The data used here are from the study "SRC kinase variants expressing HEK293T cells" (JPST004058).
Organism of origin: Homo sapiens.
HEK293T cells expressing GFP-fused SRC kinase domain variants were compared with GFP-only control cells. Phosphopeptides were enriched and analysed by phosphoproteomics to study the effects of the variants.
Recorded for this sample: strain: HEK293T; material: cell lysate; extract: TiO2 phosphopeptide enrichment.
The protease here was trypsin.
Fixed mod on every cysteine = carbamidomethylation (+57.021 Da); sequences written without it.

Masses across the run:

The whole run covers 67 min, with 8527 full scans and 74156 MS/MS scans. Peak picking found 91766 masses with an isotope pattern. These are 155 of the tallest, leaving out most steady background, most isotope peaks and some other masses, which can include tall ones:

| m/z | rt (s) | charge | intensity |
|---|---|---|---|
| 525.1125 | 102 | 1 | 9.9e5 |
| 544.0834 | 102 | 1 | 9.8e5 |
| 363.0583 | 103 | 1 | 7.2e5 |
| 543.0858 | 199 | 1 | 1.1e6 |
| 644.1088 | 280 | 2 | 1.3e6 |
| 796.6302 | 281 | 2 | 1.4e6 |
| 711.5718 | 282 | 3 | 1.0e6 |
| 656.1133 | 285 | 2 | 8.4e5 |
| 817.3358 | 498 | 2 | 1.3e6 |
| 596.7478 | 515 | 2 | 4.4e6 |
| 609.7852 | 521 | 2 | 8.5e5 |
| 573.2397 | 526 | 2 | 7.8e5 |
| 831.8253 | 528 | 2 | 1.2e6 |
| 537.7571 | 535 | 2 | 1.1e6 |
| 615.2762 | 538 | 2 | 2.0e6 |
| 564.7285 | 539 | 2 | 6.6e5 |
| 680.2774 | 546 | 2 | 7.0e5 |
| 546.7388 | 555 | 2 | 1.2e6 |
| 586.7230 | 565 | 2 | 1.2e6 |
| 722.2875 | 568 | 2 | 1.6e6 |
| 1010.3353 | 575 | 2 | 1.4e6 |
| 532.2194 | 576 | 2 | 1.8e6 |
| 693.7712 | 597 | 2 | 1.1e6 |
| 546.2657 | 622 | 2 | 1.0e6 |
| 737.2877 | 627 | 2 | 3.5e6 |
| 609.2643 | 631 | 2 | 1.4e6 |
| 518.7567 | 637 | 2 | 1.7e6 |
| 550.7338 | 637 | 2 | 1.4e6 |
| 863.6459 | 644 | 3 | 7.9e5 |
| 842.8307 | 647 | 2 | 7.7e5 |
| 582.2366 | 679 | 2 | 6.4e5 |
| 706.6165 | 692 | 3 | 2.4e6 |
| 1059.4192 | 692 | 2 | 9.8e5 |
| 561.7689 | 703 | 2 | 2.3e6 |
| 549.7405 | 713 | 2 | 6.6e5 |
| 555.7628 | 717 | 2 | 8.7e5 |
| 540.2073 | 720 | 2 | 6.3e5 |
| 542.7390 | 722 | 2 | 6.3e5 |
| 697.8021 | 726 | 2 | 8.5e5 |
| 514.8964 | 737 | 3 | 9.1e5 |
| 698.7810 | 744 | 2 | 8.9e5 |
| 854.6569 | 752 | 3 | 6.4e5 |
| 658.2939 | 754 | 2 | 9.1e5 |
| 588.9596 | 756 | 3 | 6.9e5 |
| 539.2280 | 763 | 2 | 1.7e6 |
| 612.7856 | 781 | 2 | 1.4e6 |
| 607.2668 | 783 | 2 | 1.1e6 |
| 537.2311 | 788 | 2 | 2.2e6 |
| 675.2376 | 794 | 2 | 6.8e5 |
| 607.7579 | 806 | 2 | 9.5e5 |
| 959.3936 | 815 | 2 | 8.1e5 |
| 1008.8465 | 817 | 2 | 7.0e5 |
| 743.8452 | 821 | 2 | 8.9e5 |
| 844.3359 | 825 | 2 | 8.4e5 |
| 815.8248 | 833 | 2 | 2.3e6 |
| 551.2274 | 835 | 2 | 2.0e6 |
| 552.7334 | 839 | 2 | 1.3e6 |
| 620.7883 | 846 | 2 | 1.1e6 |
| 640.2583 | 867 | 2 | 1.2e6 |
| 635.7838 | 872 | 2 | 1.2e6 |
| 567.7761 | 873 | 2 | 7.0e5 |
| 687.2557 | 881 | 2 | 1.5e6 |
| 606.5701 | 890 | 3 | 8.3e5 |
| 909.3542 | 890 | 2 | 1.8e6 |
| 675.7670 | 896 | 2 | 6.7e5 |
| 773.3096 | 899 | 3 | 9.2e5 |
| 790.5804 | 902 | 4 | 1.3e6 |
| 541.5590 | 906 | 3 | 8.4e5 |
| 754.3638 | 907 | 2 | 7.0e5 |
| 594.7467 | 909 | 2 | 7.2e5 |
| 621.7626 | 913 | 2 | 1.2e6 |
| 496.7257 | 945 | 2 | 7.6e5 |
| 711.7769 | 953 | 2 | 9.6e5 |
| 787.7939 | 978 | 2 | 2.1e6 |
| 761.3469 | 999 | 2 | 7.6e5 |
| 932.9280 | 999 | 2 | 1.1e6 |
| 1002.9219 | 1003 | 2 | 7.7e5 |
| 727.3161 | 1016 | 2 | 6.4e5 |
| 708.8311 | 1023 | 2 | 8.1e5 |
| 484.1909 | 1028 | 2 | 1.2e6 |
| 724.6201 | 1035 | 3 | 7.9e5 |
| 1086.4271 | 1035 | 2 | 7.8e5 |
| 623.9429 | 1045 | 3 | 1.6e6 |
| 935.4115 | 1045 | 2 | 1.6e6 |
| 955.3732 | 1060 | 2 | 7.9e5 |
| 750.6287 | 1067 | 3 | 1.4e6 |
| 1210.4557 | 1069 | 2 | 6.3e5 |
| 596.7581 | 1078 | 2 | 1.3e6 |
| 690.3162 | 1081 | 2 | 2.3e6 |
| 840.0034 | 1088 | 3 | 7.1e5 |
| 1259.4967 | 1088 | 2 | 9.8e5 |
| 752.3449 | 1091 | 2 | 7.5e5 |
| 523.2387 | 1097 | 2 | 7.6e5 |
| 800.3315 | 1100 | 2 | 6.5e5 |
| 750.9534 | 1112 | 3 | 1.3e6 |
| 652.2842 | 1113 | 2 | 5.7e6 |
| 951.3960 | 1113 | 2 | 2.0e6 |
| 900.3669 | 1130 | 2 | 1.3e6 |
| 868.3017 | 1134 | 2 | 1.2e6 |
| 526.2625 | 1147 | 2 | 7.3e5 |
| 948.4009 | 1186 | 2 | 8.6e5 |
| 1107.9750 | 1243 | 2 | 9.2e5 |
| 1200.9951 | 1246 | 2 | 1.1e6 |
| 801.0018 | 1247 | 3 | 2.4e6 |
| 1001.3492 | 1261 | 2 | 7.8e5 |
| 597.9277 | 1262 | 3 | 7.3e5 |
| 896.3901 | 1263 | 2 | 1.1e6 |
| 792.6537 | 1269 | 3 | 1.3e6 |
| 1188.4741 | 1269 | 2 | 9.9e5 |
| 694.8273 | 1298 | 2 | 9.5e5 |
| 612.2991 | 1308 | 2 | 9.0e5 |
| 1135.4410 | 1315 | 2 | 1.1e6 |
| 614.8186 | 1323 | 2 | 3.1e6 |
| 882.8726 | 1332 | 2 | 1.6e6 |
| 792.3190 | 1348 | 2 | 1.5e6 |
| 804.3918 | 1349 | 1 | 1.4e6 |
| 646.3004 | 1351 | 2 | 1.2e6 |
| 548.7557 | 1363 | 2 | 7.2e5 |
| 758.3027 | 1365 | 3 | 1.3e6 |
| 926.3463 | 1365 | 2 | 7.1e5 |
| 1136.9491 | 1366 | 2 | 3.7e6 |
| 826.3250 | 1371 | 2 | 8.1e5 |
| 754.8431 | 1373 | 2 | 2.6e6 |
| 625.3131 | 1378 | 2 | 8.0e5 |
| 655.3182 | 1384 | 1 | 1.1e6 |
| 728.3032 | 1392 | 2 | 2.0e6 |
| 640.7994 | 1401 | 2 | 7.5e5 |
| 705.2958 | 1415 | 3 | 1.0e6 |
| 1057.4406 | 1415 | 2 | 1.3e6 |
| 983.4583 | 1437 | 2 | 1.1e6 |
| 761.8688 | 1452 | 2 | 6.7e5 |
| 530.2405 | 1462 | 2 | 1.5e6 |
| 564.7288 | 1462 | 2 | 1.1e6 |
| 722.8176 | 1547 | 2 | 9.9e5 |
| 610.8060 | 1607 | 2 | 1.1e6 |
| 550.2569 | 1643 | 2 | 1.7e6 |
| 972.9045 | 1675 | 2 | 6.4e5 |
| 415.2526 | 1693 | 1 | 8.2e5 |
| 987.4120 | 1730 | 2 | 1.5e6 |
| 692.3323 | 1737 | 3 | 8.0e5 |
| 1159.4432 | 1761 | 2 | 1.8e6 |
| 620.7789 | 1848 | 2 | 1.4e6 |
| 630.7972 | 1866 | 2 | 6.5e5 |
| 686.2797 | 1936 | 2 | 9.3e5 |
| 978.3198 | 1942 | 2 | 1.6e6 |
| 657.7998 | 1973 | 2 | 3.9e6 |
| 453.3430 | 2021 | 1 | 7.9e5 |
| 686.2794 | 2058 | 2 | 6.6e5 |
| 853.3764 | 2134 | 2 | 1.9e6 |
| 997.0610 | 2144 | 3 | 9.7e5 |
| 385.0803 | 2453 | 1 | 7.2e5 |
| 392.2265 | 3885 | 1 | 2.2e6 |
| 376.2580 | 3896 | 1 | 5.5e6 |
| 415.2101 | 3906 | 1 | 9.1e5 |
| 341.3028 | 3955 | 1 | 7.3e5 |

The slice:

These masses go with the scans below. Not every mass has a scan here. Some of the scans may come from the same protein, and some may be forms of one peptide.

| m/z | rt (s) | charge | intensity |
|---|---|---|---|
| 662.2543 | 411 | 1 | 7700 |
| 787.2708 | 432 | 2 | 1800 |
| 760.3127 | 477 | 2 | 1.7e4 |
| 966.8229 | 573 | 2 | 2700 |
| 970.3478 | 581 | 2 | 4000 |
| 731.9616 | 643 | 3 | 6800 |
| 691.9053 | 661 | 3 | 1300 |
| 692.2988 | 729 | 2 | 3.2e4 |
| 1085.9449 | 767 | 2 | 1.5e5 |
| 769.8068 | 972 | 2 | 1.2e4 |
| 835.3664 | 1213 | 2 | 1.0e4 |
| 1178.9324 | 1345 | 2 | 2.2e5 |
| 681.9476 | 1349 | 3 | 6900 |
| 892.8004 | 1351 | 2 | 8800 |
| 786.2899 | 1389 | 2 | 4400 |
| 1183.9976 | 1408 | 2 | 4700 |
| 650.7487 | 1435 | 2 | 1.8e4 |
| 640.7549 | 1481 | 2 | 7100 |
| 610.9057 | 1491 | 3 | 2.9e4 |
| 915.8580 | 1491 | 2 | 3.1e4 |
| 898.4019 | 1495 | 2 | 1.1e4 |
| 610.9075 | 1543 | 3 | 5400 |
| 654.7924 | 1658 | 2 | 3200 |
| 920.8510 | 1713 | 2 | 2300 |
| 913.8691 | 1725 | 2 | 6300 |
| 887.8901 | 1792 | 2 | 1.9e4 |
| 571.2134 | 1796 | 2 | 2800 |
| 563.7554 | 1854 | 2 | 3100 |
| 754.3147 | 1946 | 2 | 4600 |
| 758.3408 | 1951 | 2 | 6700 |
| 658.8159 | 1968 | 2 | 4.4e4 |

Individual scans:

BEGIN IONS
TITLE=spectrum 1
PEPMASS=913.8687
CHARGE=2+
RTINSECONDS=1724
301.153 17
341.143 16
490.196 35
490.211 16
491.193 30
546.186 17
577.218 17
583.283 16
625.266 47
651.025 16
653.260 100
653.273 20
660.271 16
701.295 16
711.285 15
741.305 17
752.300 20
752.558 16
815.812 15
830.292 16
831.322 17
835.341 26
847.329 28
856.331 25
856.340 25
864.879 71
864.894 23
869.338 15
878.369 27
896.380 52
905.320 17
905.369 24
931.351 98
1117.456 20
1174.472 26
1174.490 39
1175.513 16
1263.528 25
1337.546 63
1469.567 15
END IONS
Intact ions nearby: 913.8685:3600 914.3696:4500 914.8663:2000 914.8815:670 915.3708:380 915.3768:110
Best candidate: SAAEMYGSVTEHPS[Phospho]PSP
Probability: 0.70
Competing matches: SAAEMYGSVTEHPSPS[Phospho]P (confidence 0.15)
From: Heterogeneous nuclear ribonucleoproteins C1/C2 (HNRNPC, P07910)
Fragment annotation (first sequence): 653.260 (b6+), 931.351 (y8+), 864.879 (precursor-H3PO4++), 1337.546 (y12+), 896.380 (b9+), 625.266 (a6+), 490.196 (b5+), 847.329 (b16-H2O++), 878.369 (b9-H2O+), 1174.472 (y11+), 1263.528 (b12+), 856.340 (b16++), 905.369 (precursor-NH3++), 1117.456 (y10+), 546.186 (y5-H2O+), 341.143 (b4-H2O+), 660.271 (y12-H2O++)

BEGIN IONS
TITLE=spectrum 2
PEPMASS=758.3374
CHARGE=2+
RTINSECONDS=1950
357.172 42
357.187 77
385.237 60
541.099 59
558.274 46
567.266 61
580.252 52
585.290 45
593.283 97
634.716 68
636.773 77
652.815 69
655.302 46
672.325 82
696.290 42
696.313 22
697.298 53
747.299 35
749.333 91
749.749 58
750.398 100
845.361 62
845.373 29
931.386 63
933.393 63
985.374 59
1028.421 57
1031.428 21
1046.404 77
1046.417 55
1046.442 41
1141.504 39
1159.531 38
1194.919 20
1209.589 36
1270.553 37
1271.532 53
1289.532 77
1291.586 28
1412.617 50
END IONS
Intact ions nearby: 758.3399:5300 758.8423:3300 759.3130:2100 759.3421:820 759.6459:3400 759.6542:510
Best candidate: NIEIDSPY[Phospho]EISR
Probability: 0.85
From: Dolichyl-diphosphooligosaccharide--protein glycosyltransferase subunit 1 (RPN1, P04843)
Fragment annotation: 749.333 (precursor-H2O++), 672.325 (b6+), 931.386 (y7+), 567.266 (b5-H2O+), 1028.421 (y8-H2O+), 1046.417 (y8+), 1271.532 (y10-NH3+), 580.252 (y9++), 655.302 (b6-NH3+), 585.290 (b5+), 357.172 (b3+), 1141.504 (y9-H2O+), 1270.553 (y10-H2O+), 747.299 (y5+)

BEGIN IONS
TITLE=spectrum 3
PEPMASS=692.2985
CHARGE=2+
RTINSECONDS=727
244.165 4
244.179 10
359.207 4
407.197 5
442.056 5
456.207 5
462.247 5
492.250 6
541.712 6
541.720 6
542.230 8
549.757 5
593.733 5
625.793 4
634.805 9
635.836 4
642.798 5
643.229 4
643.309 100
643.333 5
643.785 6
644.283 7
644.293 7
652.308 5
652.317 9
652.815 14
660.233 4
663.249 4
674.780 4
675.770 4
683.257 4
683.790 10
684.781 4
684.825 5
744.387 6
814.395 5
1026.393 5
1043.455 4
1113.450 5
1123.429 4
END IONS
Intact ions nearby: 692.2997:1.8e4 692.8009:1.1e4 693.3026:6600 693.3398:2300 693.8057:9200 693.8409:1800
Best candidate: RNSS[Phospho]DSAIDNPK
Probability: 0.40
Competing matches: RNS[Phospho]SDSAIDNPK (confidence 0.30)
From: Transcriptional regulator ATRX (ATRX, P46100), if the peptide is right
Fragment annotation (first sequence): 643.309 (precursor-H3PO4++), 683.790 (precursor-NH3++), 542.230 (b5-H3PO4+), 744.387 (y7+), 1113.450 (y10+), 407.197 (b8-H3PO4++), 456.207 (y4-NH3+), 1026.393 (b9+), 244.165 (y2+)

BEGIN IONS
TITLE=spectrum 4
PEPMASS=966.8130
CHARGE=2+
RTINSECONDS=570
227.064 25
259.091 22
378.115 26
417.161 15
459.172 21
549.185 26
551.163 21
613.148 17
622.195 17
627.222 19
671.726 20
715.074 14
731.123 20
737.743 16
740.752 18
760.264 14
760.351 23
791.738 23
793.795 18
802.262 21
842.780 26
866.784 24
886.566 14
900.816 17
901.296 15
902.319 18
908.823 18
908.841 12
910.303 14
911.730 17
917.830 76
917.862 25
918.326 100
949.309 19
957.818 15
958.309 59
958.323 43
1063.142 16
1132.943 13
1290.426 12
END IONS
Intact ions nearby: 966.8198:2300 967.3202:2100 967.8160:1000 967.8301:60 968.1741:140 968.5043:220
Best candidate: no confident match

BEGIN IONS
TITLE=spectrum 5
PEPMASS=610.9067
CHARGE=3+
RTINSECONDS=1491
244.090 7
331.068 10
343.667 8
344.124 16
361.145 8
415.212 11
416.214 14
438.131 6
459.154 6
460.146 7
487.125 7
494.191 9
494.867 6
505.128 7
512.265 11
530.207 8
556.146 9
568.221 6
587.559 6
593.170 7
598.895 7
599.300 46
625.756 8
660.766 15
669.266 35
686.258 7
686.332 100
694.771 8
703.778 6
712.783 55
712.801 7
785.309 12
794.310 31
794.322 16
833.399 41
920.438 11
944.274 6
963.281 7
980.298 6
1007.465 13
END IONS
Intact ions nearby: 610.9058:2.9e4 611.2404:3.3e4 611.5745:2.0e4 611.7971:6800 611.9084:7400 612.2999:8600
Best candidate: ENYSSY[Phospho]SSFSSPHMK
Probability: 0.95
From: DBIRD complex subunit ZNF326 (ZNF326, Q5BKZ1)
Fragment annotation: 686.332 (y6+), 712.783 (y12++), 599.300 (y5+), 833.399 (y7+), 669.266 (y11++), 794.310 (y13++), 1007.465 (y9+), 785.309 (y13-H2O++), 415.212 (y3+), 512.265 (y4+), 920.438 (y8+), 331.068 (internal SY[Phospho]), 494.191 (b4+), 343.667 (y6++), 625.756 (y10++), 244.090 (b2+), 703.778 (y12-H2O++), 980.298 (b8-H2O+)

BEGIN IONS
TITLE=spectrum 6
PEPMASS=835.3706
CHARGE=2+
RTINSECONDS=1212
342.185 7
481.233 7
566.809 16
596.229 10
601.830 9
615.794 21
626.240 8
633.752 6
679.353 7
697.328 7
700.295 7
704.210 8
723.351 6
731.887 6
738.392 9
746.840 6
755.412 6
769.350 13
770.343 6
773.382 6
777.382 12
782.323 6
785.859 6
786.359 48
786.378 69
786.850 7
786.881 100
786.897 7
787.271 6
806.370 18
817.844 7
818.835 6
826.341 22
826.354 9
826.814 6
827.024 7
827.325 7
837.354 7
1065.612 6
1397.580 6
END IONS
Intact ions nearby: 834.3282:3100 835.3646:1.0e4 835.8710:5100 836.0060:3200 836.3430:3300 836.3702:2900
Best candidate: GSKS[Phospho]PS[Phospho]PRPNMPVR
Probability: 0.50
Competing matches: GS[Phospho]KSPS[Phospho]PRPNMPVR (confidence 0.05)
From: 3'-5' RNA helicase YTHDC2 (YTHDC2, Q9H6S0), if the peptide is right
Fragment annotation (first sequence): 786.881 (precursor-H3PO4++ 13C), 786.378 (precursor-H3PO4++), 615.794 (y10++), 566.809 (y10-H3PO4++), 826.354 (precursor-H2O++), 704.210 (b6+), 1397.580 (y11+)

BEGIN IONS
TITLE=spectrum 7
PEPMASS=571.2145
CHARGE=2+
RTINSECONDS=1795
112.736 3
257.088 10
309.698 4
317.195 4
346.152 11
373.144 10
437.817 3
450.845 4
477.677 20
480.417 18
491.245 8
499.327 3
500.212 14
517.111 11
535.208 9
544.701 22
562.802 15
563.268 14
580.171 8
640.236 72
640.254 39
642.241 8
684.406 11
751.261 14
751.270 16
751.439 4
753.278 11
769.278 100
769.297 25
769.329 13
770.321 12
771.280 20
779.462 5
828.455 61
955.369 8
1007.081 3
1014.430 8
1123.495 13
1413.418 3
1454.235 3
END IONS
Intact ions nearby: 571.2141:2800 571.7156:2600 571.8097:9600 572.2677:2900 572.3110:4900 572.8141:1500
Best candidate: [Acetyl]-SGWESY[Phospho]YK
Probability: 0.55
Competing matches: [Acetyl]-SGWESYY[Phospho]K (confidence 0.30)
From: X-ray repair cross-complementing protein 6 (XRCC6, P12956)
Fragment annotation (first sequence): 769.278 (y5+), 640.236 (y4+), 751.270 (y5-H2O+), 373.144 (b3+), 955.369 (y6+)

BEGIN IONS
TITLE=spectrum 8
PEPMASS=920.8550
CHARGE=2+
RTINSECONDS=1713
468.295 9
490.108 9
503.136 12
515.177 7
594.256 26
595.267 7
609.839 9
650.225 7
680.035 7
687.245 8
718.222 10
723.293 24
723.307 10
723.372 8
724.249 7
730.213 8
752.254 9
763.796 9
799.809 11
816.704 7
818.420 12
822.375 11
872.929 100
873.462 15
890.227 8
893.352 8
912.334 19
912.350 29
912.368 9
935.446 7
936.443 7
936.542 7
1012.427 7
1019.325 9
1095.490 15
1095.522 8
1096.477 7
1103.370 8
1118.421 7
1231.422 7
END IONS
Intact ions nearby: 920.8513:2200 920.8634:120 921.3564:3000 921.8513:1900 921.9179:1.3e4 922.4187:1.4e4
Best candidate: QDMY[Phospho]QCLVEGCTEK
Probability: 0.90
From: Zinc finger protein 511 (ZNF511, Q8NB15)
Fragment annotation: 594.256 (y5+), 723.293 (y6+), 912.334 (precursor-NH3++), 1095.490 (y9+), 503.136 (internal MY[Phospho]Q), 822.375 (y7+), 1019.325 (b7+), 490.108 (internal DMY[Phospho]), 936.443 (y8+ 13C), 935.446 (y8+), 1118.421 (b8+)

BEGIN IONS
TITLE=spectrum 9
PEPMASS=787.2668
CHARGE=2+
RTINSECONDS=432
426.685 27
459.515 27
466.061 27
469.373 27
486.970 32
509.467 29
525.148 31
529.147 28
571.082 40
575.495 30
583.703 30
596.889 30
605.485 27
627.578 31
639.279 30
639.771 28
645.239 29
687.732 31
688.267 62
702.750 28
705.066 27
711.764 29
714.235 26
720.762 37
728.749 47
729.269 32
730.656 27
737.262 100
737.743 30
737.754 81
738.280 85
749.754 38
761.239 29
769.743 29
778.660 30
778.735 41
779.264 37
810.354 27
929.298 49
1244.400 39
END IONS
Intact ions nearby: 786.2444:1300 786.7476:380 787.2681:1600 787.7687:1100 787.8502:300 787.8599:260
Best candidate: EAEEGEDDRDS[Phospho]ANG
Probability: 0.30
From: Heterogeneous nuclear ribonucleoproteins C1/C2 (HNRNPC, P07910), if the peptide is right
Fragment annotation: 738.280 (precursor-H3PO4++), 929.298 (y8+), 1244.400 (y11+), 749.754 (b13++), 645.239 (b6+), 714.235 (y13-NH3++)

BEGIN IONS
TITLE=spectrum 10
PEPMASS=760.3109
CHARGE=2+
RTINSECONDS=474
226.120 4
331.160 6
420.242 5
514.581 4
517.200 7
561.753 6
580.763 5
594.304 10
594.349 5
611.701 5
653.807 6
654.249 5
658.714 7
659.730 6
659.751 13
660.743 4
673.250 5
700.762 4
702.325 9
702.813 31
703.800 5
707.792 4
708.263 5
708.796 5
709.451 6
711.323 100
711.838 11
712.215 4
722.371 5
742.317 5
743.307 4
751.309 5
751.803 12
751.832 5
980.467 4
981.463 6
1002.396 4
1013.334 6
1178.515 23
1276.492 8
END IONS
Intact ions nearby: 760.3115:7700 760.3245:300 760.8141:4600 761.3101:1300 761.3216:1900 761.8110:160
Best candidate: DKS[Phospho]EEEQSSSSVK
Probability: 0.75
Competing matches: DKSEEEQSS[Phospho]SSVK (confidence 0.10); DKSEEEQS[Phospho]SSSVK (confidence 0.10)
From: Heterogeneous nuclear ribonucleoproteins C1/C2 (HNRNPC, P07910)
Fragment annotation (first sequence): 711.323 (precursor-H3PO4++), 1178.515 (y11-H3PO4+), 751.803 (precursor-NH3++), 594.304 (y6+), 1276.492 (y11+), 1013.334 (b8+), 653.807 (y12-H3PO4++), 722.371 (y7+), 751.309 (precursor-H2O++), 420.242 (y4+), 1002.396 (b9-H3PO4+), 226.120 (b2-H2O+), 980.467 (y9+)

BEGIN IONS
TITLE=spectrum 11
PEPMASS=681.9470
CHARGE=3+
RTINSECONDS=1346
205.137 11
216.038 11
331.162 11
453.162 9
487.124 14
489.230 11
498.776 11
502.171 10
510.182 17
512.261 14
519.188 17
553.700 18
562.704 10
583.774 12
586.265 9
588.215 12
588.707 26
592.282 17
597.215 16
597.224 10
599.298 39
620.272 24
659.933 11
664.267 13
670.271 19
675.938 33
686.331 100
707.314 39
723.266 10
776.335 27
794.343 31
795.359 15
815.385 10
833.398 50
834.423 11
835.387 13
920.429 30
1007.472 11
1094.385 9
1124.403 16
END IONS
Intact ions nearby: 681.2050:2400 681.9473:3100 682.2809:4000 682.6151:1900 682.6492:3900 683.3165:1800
Compared with scan 5, the neutral mass is about 213.12 Da heavier. The peaks in common include scan 5's y4+, y5+, y6+, y7+, y8+ and y9+. Moved by the same mass: scan 5's b4+ to 707.314 (b6+ here).
Best candidate: GRENYSSY[Phospho]SSFSSPHMK
Probability: 0.55
Competing matches: GRENYSS[Phospho]YSSFSSPHMK (confidence 0.25); GRENYSSYS[Phospho]SFSSPHMK (confidence 0.10); GRENYS[Phospho]SYSSFSSPHMK (confidence 0.05)
From: DBIRD complex subunit ZNF326 (ZNF326, Q5BKZ1)
Fragment annotation (first sequence): 686.331 (y6+), 833.398 (y7+), 599.298 (y5+), 707.314 (b6+), 675.938 (precursor-H2O+++), 794.343 (b7+), 920.429 (y8+), 776.335 (b7-H2O+), 620.272 (b5+), 553.700 (b9-H2O++), 519.188 (b8++), 510.182 (b8-H2O++), 592.282 (a5+), 597.215 (b10-H2O++), 1124.403 (b9+), 512.261 (y4+), 1007.472 (y9+), 815.385 (y7-H2O+), 723.266 (b12++), 562.704 (b9++)

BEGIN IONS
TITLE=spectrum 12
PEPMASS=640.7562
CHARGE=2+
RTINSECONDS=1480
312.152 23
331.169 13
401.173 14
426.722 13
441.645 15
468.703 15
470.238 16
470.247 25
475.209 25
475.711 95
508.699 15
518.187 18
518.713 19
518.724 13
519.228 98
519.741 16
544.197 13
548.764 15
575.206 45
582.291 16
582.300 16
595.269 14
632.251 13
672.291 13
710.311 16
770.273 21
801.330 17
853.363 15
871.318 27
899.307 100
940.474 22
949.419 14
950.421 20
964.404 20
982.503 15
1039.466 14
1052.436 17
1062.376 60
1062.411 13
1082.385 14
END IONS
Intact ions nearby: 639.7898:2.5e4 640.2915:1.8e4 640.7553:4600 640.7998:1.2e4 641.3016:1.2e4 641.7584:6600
Best candidate: KSDSS[Phospho]GQEYSL
Probability: 0.35
Competing matches: KSDS[Phospho]SGQEYSL (confidence 0.35); KS[Phospho]DSSGQEYSL (confidence 0.20)
From: BTB/POZ domain-containing protein KCTD3 (KCTD3, Q9Y597)
Fragment annotation (first sequence): 899.307 (b8+), 1062.376 (b9+), 575.206 (b10++), 871.318 (a8+), 770.273 (b7+), 964.404 (b9-H3PO4+), 801.330 (b8-H3PO4+), 441.645 (b8-NH3++), 401.173 (b4-NH3+), 672.291 (b7-H3PO4+), 632.251 (precursor-NH3++)

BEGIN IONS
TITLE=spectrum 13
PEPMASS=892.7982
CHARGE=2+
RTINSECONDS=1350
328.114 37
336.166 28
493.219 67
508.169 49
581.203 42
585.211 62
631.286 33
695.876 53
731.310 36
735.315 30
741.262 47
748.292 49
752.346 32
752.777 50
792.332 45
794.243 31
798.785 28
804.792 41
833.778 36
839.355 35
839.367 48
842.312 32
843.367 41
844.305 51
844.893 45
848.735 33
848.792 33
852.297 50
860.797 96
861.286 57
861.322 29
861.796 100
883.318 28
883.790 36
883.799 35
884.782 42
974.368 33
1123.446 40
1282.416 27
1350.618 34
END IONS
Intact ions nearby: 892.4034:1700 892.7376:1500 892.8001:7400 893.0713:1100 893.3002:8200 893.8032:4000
Best candidate: [Acetyl]-M[Oxidation]DFEDDY[Phospho]THSACR
Probability: 0.30
Competing matches: [Acetyl]-M[Oxidation]DFEDDYT[Phospho]HSACR (confidence 0.30)
From: DBIRD complex subunit ZNF326 (ZNF326, Q5BKZ1), if the peptide is right
Fragment annotation (first sequence): 860.797 (precursor-CH4SO++), 493.219 (y4+), 883.799 (precursor-H2O++), 974.368 (y7+)

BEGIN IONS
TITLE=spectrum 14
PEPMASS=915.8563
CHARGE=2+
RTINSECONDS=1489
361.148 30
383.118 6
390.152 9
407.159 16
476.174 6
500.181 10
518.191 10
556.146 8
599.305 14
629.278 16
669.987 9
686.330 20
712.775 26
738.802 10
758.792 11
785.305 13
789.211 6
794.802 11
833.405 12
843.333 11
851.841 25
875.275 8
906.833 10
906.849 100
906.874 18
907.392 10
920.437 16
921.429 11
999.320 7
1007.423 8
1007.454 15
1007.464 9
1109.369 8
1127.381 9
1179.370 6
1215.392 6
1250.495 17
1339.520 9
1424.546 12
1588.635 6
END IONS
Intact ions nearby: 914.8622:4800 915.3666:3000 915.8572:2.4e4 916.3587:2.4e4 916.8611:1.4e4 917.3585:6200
Same neutral mass as scan 5, at another charge and at about the same time. Recurring here: scan 5's y5+, y6+, y7+, y8+, y9+ and y12++.
Best candidate: ENYSSY[Phospho]SSFSSPHMK
Probability: 0.80
Competing matches: ENYS[Phospho]SYSSFSSPHMK (confidence 0.20)
From: DBIRD complex subunit ZNF326 (ZNF326, Q5BKZ1)
Fragment annotation (first sequence): 906.849 (precursor-H2O++), 712.775 (y12++), 686.330 (y6+), 1250.495 (y10+), 920.437 (y8+), 407.159 (b3+), 599.305 (y5+), 785.305 (y13-H2O++), 833.405 (y7+), 1424.546 (y12+), 1127.381 (b9-H2O+), 1007.464 (y9+), 1215.392 (b10-NH3+), 476.174 (b4-H2O+)

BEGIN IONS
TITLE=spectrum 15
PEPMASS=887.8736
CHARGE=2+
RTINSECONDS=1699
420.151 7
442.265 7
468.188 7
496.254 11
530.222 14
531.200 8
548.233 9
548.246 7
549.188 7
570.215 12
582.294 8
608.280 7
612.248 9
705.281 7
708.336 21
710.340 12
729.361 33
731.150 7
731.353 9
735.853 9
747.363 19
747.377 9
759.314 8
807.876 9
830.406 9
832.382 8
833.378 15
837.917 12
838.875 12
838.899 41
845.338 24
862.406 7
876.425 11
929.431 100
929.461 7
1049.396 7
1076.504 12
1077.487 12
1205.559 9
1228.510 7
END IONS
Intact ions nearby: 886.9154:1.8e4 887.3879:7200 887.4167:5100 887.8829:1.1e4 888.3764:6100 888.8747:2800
Best candidate: ATSSSNPSS[Phospho]PAPDWYK
Probability: 0.65
Competing matches: ATSSSNPS[Phospho]SPAPDWYK (confidence 0.20)
From: Transcriptional regulator ATRX (ATRX, P46100)
Fragment annotation (first sequence): 708.336 (y5+), 530.222 (b6-H2O+), 838.875 (precursor-H3PO4++), 876.425 (y7+), 496.254 (y3+), 548.233 (b6+), 531.200 (b6-NH3+), 1049.396 (b11-H2O+)

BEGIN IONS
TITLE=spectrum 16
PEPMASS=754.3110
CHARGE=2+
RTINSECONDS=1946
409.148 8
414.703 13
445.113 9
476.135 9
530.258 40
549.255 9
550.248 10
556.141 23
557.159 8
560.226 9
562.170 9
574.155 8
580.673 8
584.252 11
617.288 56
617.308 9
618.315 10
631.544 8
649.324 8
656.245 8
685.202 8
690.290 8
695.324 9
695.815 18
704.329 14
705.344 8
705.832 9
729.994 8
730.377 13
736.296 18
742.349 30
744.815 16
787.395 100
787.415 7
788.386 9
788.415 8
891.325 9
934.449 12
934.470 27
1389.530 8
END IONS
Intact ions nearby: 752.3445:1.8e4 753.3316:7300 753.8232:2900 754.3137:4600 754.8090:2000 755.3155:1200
Best candidate: ESNY[Phospho]FGLSPEER
Probability: 0.55
Competing matches: ES[Phospho]NYFGLSPEER (confidence 0.35)
From: OTU domain-containing protein 4 (OTUD4, Q01804)
Fragment annotation (first sequence): 787.395 (y7+), 617.288 (y5+), 530.258 (y4+), 934.470 (y8+), 556.141 (b4-H2O+), 730.377 (y6+), 891.325 (b7+), 562.170 (internal NY[Phospho]FG), 445.113 (internal SNY[Phospho]), 574.155 (b4+)

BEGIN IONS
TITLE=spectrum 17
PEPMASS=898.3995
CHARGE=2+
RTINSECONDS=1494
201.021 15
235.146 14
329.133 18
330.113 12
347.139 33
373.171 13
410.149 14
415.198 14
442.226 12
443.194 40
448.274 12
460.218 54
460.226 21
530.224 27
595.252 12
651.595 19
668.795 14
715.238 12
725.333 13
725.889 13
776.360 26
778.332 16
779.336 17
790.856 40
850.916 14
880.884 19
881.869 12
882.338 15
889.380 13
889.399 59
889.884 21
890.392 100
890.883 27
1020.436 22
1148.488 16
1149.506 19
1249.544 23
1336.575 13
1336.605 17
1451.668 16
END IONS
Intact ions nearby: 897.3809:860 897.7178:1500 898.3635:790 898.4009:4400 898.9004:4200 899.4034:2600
Best candidate: QSMISTQNQY[Phospho]STLSK
Probability: 0.98
From: Serine/threonine-protein kinase N2 (PKN2, Q16513)
Fragment annotation: 890.392 (b8+), 889.399 (precursor-H2O++), 443.194 (b4-NH3+), 790.856 (y13++), 347.139 (b3+), 530.224 (b5-NH3+), 776.360 (b7+), 1249.544 (y10+), 1020.436 (y8+), 460.226 (b4+), 889.884 (precursor-NH3++), 329.133 (b3-H2O+), 1148.488 (y9+), 778.332 (y6+), 668.795 (y11++), 889.380 (y7-NH3+), 1336.575 (y11+), 725.333 (y12++), 448.274 (y4+), 330.113 (b3-NH3+)

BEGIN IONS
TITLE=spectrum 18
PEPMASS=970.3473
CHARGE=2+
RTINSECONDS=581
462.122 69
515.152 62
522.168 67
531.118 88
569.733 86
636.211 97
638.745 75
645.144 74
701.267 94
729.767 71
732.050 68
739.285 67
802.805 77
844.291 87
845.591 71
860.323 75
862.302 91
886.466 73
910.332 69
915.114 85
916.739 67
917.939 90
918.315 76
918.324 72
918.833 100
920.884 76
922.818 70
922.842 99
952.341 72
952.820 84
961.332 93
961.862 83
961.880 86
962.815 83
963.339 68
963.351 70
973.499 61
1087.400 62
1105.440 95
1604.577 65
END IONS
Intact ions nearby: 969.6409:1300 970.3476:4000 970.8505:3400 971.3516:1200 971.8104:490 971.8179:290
Best candidate: EAEEGEDDRDSANGEDDS
Probability: 0.60
From: Heterogeneous nuclear ribonucleoproteins C1/C2 (HNRNPC, P07910), if the peptide is right
Fragment annotation: 636.211 (y6+), 701.267 (b13-NH3++), 961.332 (precursor-H2O++), 802.805 (b15++), 860.323 (b16++), 729.767 (b14-NH3++), 522.168 (y5+), 1604.577 (b15+)

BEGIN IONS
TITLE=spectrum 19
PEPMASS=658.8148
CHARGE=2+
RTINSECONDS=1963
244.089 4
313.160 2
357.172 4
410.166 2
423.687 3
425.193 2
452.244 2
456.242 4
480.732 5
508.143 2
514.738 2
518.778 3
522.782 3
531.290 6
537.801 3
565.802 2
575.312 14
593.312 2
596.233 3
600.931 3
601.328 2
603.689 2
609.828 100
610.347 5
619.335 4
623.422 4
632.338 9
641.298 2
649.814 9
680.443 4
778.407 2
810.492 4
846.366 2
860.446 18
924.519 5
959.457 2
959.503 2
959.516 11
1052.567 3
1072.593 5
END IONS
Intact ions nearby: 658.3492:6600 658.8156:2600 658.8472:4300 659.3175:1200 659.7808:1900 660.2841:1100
Best candidate: S[Phospho]PQDEGLHLLK
Probability: 0.99
From: [F-actin]-monooxygenase MICAL3 (MICAL3, Q7RTP6)
Fragment annotation: 609.828 (precursor-H3PO4++), 575.312 (y10++), 649.814 (precursor-H2O++), 924.519 (y8+), 623.422 (y5+), 680.443 (y6+), 1052.567 (y9+), 423.687 (b8-H3PO4++), 596.233 (b6-H3PO4+), 959.457 (b9-H3PO4+), 846.366 (b8-H3PO4+), 410.166 (b4-H3PO4+), 508.143 (b4+)

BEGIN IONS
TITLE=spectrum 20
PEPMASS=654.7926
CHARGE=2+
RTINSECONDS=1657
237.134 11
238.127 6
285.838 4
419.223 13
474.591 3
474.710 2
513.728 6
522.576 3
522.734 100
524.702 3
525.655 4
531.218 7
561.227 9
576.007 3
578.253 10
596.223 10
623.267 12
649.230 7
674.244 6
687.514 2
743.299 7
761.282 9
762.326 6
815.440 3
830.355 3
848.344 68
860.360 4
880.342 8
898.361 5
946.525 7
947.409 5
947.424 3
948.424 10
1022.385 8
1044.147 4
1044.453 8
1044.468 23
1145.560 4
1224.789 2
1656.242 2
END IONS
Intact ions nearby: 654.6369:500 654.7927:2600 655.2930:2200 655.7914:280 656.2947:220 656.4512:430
Best candidate: YTPVSIY[Phospho]EEK
Probability: 0.90
From: Cysteine-rich protein 2-binding protein (KAT14, Q9H8E8)
Fragment annotation: 522.734 (y8++), 848.344 (y6+), 1044.468 (y8+), 743.299 (y5-H2O+), 513.728 (y8-H2O++), 947.409 (y7+)

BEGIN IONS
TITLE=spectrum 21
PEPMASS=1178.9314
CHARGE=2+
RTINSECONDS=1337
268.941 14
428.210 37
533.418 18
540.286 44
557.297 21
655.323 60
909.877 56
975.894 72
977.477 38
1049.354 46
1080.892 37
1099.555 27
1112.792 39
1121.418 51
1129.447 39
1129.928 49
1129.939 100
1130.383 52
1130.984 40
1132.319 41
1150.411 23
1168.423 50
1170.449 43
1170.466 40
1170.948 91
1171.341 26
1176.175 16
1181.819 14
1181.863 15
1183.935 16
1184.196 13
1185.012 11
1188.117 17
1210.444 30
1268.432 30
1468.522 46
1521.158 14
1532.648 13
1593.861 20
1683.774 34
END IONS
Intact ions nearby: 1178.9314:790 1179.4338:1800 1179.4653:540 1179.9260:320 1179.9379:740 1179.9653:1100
Best candidate: GTLDEEDEEADS[Phospho]DTDDIDHR
Probability: 0.60
Competing matches: GTLDEEDEEADSDT[Phospho]DDIDHR (confidence 0.30)
From: GPN-loop GTPase 1 (GPN1, Q9HCN4)
Fragment annotation (first sequence): 1129.939 (precursor-H3PO4++), 655.323 (y5+), 1468.522 (y12+), 540.286 (y4+), 1170.466 (y10-H3PO4+), 1268.432 (y10+), 1150.411 (y19++)

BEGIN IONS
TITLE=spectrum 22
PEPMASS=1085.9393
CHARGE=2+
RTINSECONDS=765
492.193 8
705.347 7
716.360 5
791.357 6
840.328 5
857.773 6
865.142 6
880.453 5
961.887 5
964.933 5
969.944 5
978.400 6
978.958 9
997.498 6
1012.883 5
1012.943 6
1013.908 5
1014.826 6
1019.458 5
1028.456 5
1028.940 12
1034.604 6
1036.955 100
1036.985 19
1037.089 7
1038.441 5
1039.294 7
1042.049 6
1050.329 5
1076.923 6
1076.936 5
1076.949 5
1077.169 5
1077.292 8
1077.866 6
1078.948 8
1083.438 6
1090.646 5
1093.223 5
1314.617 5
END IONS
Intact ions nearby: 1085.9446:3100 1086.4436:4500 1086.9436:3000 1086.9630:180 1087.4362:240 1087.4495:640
Best candidate: S[Phospho]EEEQSSSS[Phospho]VKKDETNVK
Probability: 0.20
Competing matches: S[Phospho]EEEQSSS[Phospho]SVKKDETNVK (confidence 0.10); S[Phospho]EEEQSSSSVKKDET[Phospho]NVK (confidence 0.05); SEEEQS[Phospho]SSS[Phospho]VKKDETNVK (confidence 0.05)
From: Heterogeneous nuclear ribonucleoproteins C1/C2 (HNRNPC, P07910), if the peptide is right
Fragment annotation (first sequence): 1036.955 (precursor-H3PO4++), 705.347 (y6+), 1314.617 (y11+), 1012.883 (b17++), 1076.936 (precursor-H2O++)

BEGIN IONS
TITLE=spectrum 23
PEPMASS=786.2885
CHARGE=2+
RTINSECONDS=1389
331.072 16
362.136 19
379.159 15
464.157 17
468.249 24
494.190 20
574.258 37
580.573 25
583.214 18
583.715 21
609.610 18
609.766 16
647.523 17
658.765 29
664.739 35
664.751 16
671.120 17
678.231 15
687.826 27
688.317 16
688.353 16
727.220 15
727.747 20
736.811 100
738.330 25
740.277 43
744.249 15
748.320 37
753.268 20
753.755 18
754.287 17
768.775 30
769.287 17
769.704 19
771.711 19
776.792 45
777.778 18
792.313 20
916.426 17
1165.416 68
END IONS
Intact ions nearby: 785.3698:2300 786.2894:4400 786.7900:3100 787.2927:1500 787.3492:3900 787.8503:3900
Best candidate: ENYSS[Phospho]YSSFSSPH
Probability: 0.30
Competing matches: ENYSSY[Phospho]SSFSSPH (confidence 0.20); ENYS[Phospho]SYSSFSSPH (confidence 0.05)
From: DBIRD complex subunit ZNF326 (ZNF326, Q5BKZ1), if the peptide is right
Fragment annotation (first sequence): 1165.416 (y10+), 574.258 (y5+), 748.320 (y7+), 583.715 (y10++ 13C), 494.190 (b4+), 583.214 (y10++), 777.778 (precursor-NH3++), 664.751 (y11++), 379.159 (a3+)

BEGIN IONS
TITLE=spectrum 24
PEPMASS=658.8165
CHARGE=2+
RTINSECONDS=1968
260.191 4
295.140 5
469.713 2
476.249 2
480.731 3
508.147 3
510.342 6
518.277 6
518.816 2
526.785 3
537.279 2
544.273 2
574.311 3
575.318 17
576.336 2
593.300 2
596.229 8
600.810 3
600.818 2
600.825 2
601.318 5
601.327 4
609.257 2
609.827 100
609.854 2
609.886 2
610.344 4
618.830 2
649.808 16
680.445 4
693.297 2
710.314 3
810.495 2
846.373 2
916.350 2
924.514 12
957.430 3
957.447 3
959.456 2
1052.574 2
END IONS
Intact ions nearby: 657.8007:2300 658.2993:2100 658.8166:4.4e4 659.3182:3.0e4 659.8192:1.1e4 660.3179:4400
The same precursor as scan 19 and at about the same time. Shared peaks include scan 19's b4+, y6+, y8+, y9+ and y10++.
Best candidate: S[Phospho]PQDEGLHLLK
Probability: 0.99
From: [F-actin]-monooxygenase MICAL3 (MICAL3, Q7RTP6)
Fragment annotation: 609.827 (precursor-H3PO4++), 575.318 (y10++), 649.808 (precursor-H2O++), 924.514 (y8+), 596.229 (b6-H3PO4+), 518.277 (y9-NH3++), 510.342 (y4+), 295.140 (b3-H3PO4+), 680.445 (y6+), 508.147 (b4+), 526.785 (y9++), 846.373 (b8-H3PO4+), 959.456 (b9-H3PO4+), 1052.574 (y9+)

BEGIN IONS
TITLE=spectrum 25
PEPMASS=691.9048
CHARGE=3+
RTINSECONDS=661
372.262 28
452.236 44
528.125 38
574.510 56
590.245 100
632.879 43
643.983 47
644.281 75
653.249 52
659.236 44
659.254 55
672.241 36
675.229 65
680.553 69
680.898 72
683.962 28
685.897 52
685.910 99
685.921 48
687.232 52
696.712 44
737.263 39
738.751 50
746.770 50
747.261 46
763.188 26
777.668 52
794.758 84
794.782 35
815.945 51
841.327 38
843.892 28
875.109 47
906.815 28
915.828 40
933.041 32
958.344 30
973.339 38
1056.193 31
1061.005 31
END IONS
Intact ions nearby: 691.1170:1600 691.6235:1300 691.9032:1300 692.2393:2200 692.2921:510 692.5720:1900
Best candidate: QDNQNDDSEEHDDGGY[Phospho]R
Probability: 0.55
Competing matches: QDNQNDDS[Phospho]EEHDDGGYR (confidence 0.05)
From: tRNA:m(4)X modification enzyme TRM13 homolog (TRMT13, Q9NUP7), if the peptide is right
Fragment annotation (first sequence): 794.758 (y13++), 659.254 (precursor-H3PO4+++), 685.897 (precursor-H2O+++), 915.828 (y15++), 973.339 (y16++), 906.815 (y15-H2O++)

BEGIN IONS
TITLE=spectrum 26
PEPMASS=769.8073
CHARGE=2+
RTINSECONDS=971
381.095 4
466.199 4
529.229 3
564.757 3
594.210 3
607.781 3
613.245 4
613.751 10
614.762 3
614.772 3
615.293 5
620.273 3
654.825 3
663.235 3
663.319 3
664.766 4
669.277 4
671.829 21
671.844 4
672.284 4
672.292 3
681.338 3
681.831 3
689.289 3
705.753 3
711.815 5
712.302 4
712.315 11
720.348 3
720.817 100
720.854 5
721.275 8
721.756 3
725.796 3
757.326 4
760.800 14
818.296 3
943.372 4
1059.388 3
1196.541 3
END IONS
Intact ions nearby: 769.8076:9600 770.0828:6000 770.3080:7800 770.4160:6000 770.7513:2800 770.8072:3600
Best candidate: LTVS[Phospho]DGES[Phospho]GEEKK
Probability: 0.85
From: Transcriptional regulator ATRX (ATRX, P46100)
Fragment annotation: 720.817 (precursor-H3PO4++), 760.800 (precursor-H2O++), 613.751 (y11-H3PO4++), 757.326 (y6+), 943.372 (y8+)

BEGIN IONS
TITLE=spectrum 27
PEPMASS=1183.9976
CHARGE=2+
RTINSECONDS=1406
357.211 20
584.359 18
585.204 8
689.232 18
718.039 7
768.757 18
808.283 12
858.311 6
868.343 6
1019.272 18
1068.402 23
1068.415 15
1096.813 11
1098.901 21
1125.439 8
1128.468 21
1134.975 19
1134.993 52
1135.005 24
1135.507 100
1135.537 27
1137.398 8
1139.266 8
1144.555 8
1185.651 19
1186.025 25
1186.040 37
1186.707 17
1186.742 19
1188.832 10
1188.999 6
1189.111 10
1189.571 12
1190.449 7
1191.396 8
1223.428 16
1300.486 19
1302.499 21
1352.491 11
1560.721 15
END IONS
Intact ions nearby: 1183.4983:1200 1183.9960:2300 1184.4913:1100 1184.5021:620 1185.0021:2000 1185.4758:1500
Best candidate: S[Phospho]VSESHTSCPAESASDAAPLQR
Probability: 0.40
Competing matches: SVS[Phospho]ESHTSCPAESASDAAPLQR (confidence 0.10); SVSES[Phospho]HTSCPAESASDAAPLQR (confidence 0.10)
From: TBC1 domain family member 22A (TBC1D22A, Q8WUA7), if the peptide is right
Fragment annotation (first sequence): 1135.005 (precursor-H3PO4++), 584.359 (y5+), 689.232 (b6-H2O+), 1223.428 (b11+), 808.283 (b7+), 1352.491 (b12+), 1144.555 (y11+)

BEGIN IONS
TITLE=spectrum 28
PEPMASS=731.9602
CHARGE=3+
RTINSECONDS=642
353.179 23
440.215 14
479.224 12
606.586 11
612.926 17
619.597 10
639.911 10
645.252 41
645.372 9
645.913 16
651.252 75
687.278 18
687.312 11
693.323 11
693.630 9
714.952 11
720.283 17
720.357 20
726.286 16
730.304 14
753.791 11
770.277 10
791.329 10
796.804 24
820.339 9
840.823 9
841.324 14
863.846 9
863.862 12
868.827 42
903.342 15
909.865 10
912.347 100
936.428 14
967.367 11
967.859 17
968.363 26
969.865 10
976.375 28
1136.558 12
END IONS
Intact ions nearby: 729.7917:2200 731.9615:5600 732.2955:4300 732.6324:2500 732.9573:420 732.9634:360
Best candidate: EIQSGSSSS[Phospho]DAEESSEDNKK
Probability: 0.30
Competing matches: EIQSGSS[Phospho]SSDAEESSEDNKK (confidence 0.30); EIQSGSSS[Phospho]SDAEESSEDNKK (confidence 0.25)
From: Transcriptional regulator ATRX (ATRX, P46100)
Fragment annotation (first sequence): 912.347 (y17++), 651.252 (y18+++), 868.827 (y16++), 976.375 (y18++), 968.363 (y18-NH3++ 13C), 796.804 (y14++), 353.179 (b3-H2O+), 720.357 (y6+), 967.859 (y18-NH3++), 726.286 (precursor-NH3+++), 903.342 (y17-H2O++), 936.428 (y8+), 440.215 (b4-H2O+), 967.367 (y18-H2O++), 791.329 (y15-H3PO4++)

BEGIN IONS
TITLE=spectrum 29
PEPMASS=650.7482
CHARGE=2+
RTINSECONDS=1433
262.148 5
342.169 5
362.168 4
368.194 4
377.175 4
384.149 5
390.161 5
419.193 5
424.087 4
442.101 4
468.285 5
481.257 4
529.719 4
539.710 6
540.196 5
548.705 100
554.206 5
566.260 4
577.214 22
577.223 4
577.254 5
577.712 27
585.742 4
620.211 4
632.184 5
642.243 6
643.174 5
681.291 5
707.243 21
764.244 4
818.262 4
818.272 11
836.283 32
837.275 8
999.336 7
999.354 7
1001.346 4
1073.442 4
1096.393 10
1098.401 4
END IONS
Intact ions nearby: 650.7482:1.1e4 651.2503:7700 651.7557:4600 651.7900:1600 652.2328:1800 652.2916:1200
Best candidate: FGPYESY[Phospho]DSR
Probability: 0.99
From: DBIRD complex subunit ZNF326 (ZNF326, Q5BKZ1)
Fragment annotation: 548.705 (y8++), 836.283 (y6+), 577.712 (y9++ 13C), 577.214 (y9++), 707.243 (y5+), 818.272 (y6-H2O+), 1096.393 (y8+), 999.354 (y7+), 642.243 (precursor-NH3++), 262.148 (y2+), 681.291 (b6+), 540.196 (y8-NH3++), 620.211 (y4+), 377.175 (y3+)

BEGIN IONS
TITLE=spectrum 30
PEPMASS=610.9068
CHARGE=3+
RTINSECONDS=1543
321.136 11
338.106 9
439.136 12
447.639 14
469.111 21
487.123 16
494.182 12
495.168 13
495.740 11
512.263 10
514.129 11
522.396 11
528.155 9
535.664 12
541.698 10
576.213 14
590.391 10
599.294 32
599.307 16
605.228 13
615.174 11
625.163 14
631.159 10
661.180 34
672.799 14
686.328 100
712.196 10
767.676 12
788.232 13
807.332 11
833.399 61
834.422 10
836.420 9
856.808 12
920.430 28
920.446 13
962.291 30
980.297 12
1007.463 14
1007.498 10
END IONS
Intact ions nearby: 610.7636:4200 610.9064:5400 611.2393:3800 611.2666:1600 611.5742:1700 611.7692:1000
The same precursor as scan 5. A modification may sit on another residue here, which would move the fragments between the two sites. Shared peaks include scan 5's y4+, y5+, y6+, y7+, y8+ and y9+.
Best candidate: ENY[Phospho]SSYSSFSSPHMK
Probability: 0.99
From: DBIRD complex subunit ZNF326 (ZNF326, Q5BKZ1)
Fragment annotation: 686.328 (y6+), 833.399 (y7+), 599.294 (y5+), 920.430 (y8+), 469.111 (b3-H2O+), 487.123 (b3+), 672.799 (y12++), 1007.463 (y9+), 605.228 (precursor-NH3+++), 980.297 (b8-H2O+), 512.263 (y4+)

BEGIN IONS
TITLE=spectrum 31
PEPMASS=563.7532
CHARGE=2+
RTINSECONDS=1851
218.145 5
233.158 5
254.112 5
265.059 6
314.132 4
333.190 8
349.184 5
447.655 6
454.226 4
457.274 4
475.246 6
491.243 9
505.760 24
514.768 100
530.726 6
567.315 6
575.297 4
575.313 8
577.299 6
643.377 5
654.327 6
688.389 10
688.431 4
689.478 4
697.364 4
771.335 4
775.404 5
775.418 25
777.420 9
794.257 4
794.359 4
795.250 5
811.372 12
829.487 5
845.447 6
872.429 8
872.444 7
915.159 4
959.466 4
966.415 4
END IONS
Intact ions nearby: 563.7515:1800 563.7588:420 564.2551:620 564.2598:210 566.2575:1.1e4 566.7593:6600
Best candidate: S[Phospho]PSSLLEDAK
Probability: 0.95
From: Tyrosine-protein kinase ABL2 (ABL2, P42684)
Fragment annotation: 514.768 (precursor-H3PO4++), 775.418 (y7+), 811.372 (b8-H3PO4+), 688.389 (y6+), 567.315 (b6-H3PO4+), 265.059 (b2+), 254.112 (b3-H3PO4+), 454.226 (b5-H3PO4+), 575.297 (y5+)

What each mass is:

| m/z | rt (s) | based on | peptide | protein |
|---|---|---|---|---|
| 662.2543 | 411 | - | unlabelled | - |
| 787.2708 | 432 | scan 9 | EAEEGEDDRDS[Phospho]ANG (only a guess) | HNRNPC, if the peptide is right |
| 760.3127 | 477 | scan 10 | DKS[Phospho]EEEQSSSSVK (site uncertain) | HNRNPC |
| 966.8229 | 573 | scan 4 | unlabelled | - |
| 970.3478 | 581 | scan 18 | EAEEGEDDRDSANGEDDS (uncertain) | HNRNPC, if the peptide is right |
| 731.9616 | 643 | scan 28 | EIQSGSSSS[Phospho]DAEESSEDNKK (site uncertain) | ATRX |
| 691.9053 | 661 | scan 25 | QDNQNDDSEEHDDGGY[Phospho]R (uncertain) | TRMT13, if the peptide is right |
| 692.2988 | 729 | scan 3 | RNSS[Phospho]DSAIDNPK (only a guess) | ATRX, if the peptide is right |
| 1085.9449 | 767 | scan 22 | S[Phospho]EEEQSSSS[Phospho]VKKDETNVK (only a guess) | HNRNPC, if the peptide is right |
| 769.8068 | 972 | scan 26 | LTVS[Phospho]DGES[Phospho]GEEKK | ATRX |
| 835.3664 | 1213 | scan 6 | GSKS[Phospho]PS[Phospho]PRPNMPVR (uncertain) | YTHDC2, if the peptide is right |
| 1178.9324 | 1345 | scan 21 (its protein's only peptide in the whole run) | GTLDEEDEEADS[Phospho]DTDDIDHR (site uncertain) | GPN1 (rests on one peptide) |
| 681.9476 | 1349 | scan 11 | GRENYSSY[Phospho]SSFSSPHMK (site uncertain) | ZNF326 |
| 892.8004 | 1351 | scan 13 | [Acetyl]-M[Oxidation]DFEDDY[Phospho]THSACR (only a guess) | ZNF326, if the peptide is right |
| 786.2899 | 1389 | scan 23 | ENYSS[Phospho]YSSFSSPH (only a guess) | ZNF326, if the peptide is right |
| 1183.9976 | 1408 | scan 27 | S[Phospho]VSESHTSCPAESASDAAPLQR (only a guess) | TBC1D22A, if the peptide is right |
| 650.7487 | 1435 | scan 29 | FGPYESY[Phospho]DSR | ZNF326 |
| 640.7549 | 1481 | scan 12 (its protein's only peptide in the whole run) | KSDSS[Phospho]GQEYSL (site uncertain) | KCTD3 (rests on one peptide) |
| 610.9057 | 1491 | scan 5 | ENYSSY[Phospho]SSFSSPHMK | ZNF326 |
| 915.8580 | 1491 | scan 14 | ENYSSY[Phospho]SSFSSPHMK (site uncertain) | ZNF326 |
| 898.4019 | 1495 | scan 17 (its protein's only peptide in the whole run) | QSMISTQNQY[Phospho]STLSK | PKN2 (rests on one peptide) |
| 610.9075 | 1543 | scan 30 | ENY[Phospho]SSYSSFSSPHMK | ZNF326 |
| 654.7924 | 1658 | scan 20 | YTPVSIY[Phospho]EEK | KAT14 |
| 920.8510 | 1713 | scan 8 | QDMY[Phospho]QCLVEGCTEK | ZNF511 |
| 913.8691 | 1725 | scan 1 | SAAEMYGSVTEHPS[Phospho]PSP (site uncertain) | HNRNPC |
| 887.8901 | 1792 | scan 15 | ATSSSNPSS[Phospho]PAPDWYK (site uncertain) | ATRX |
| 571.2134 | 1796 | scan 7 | [Acetyl]-SGWESY[Phospho]YK (site uncertain) | XRCC6 |
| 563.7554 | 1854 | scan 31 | S[Phospho]PSSLLEDAK | ABL2 |
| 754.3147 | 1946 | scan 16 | ESNY[Phospho]FGLSPEER (site uncertain) | OTUD4 |
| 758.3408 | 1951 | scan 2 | NIEIDSPY[Phospho]EISR | RPN1 |
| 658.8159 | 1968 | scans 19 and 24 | S[Phospho]PQDEGLHLLK | MICAL3 |

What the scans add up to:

- Scans 1 and 10: 2 peptides of Heterogeneous nuclear ribonucleoproteins C1/C2 (HNRNPC, P07910). These scans cover residues 100-116 and 231-243 of its 306 residues. Scans 9, 18 and 22 may belong here too.
- Scans 5, 11, 14, 29 and 30: 3 peptides of DBIRD complex subunit ZNF326 (ZNF326, Q5BKZ1). These scans cover residues 71-80 and 150-166 of its 582 residues. Scans 13 and 23 may belong here too.
- Scans 15, 26 and 28: 3 peptides of Transcriptional regulator ATRX (ATRX, P46100). These scans cover residues 1148-1167, 1345-1357 and 1988-2003 of its 2492 residues. Scan 3 may belong here too.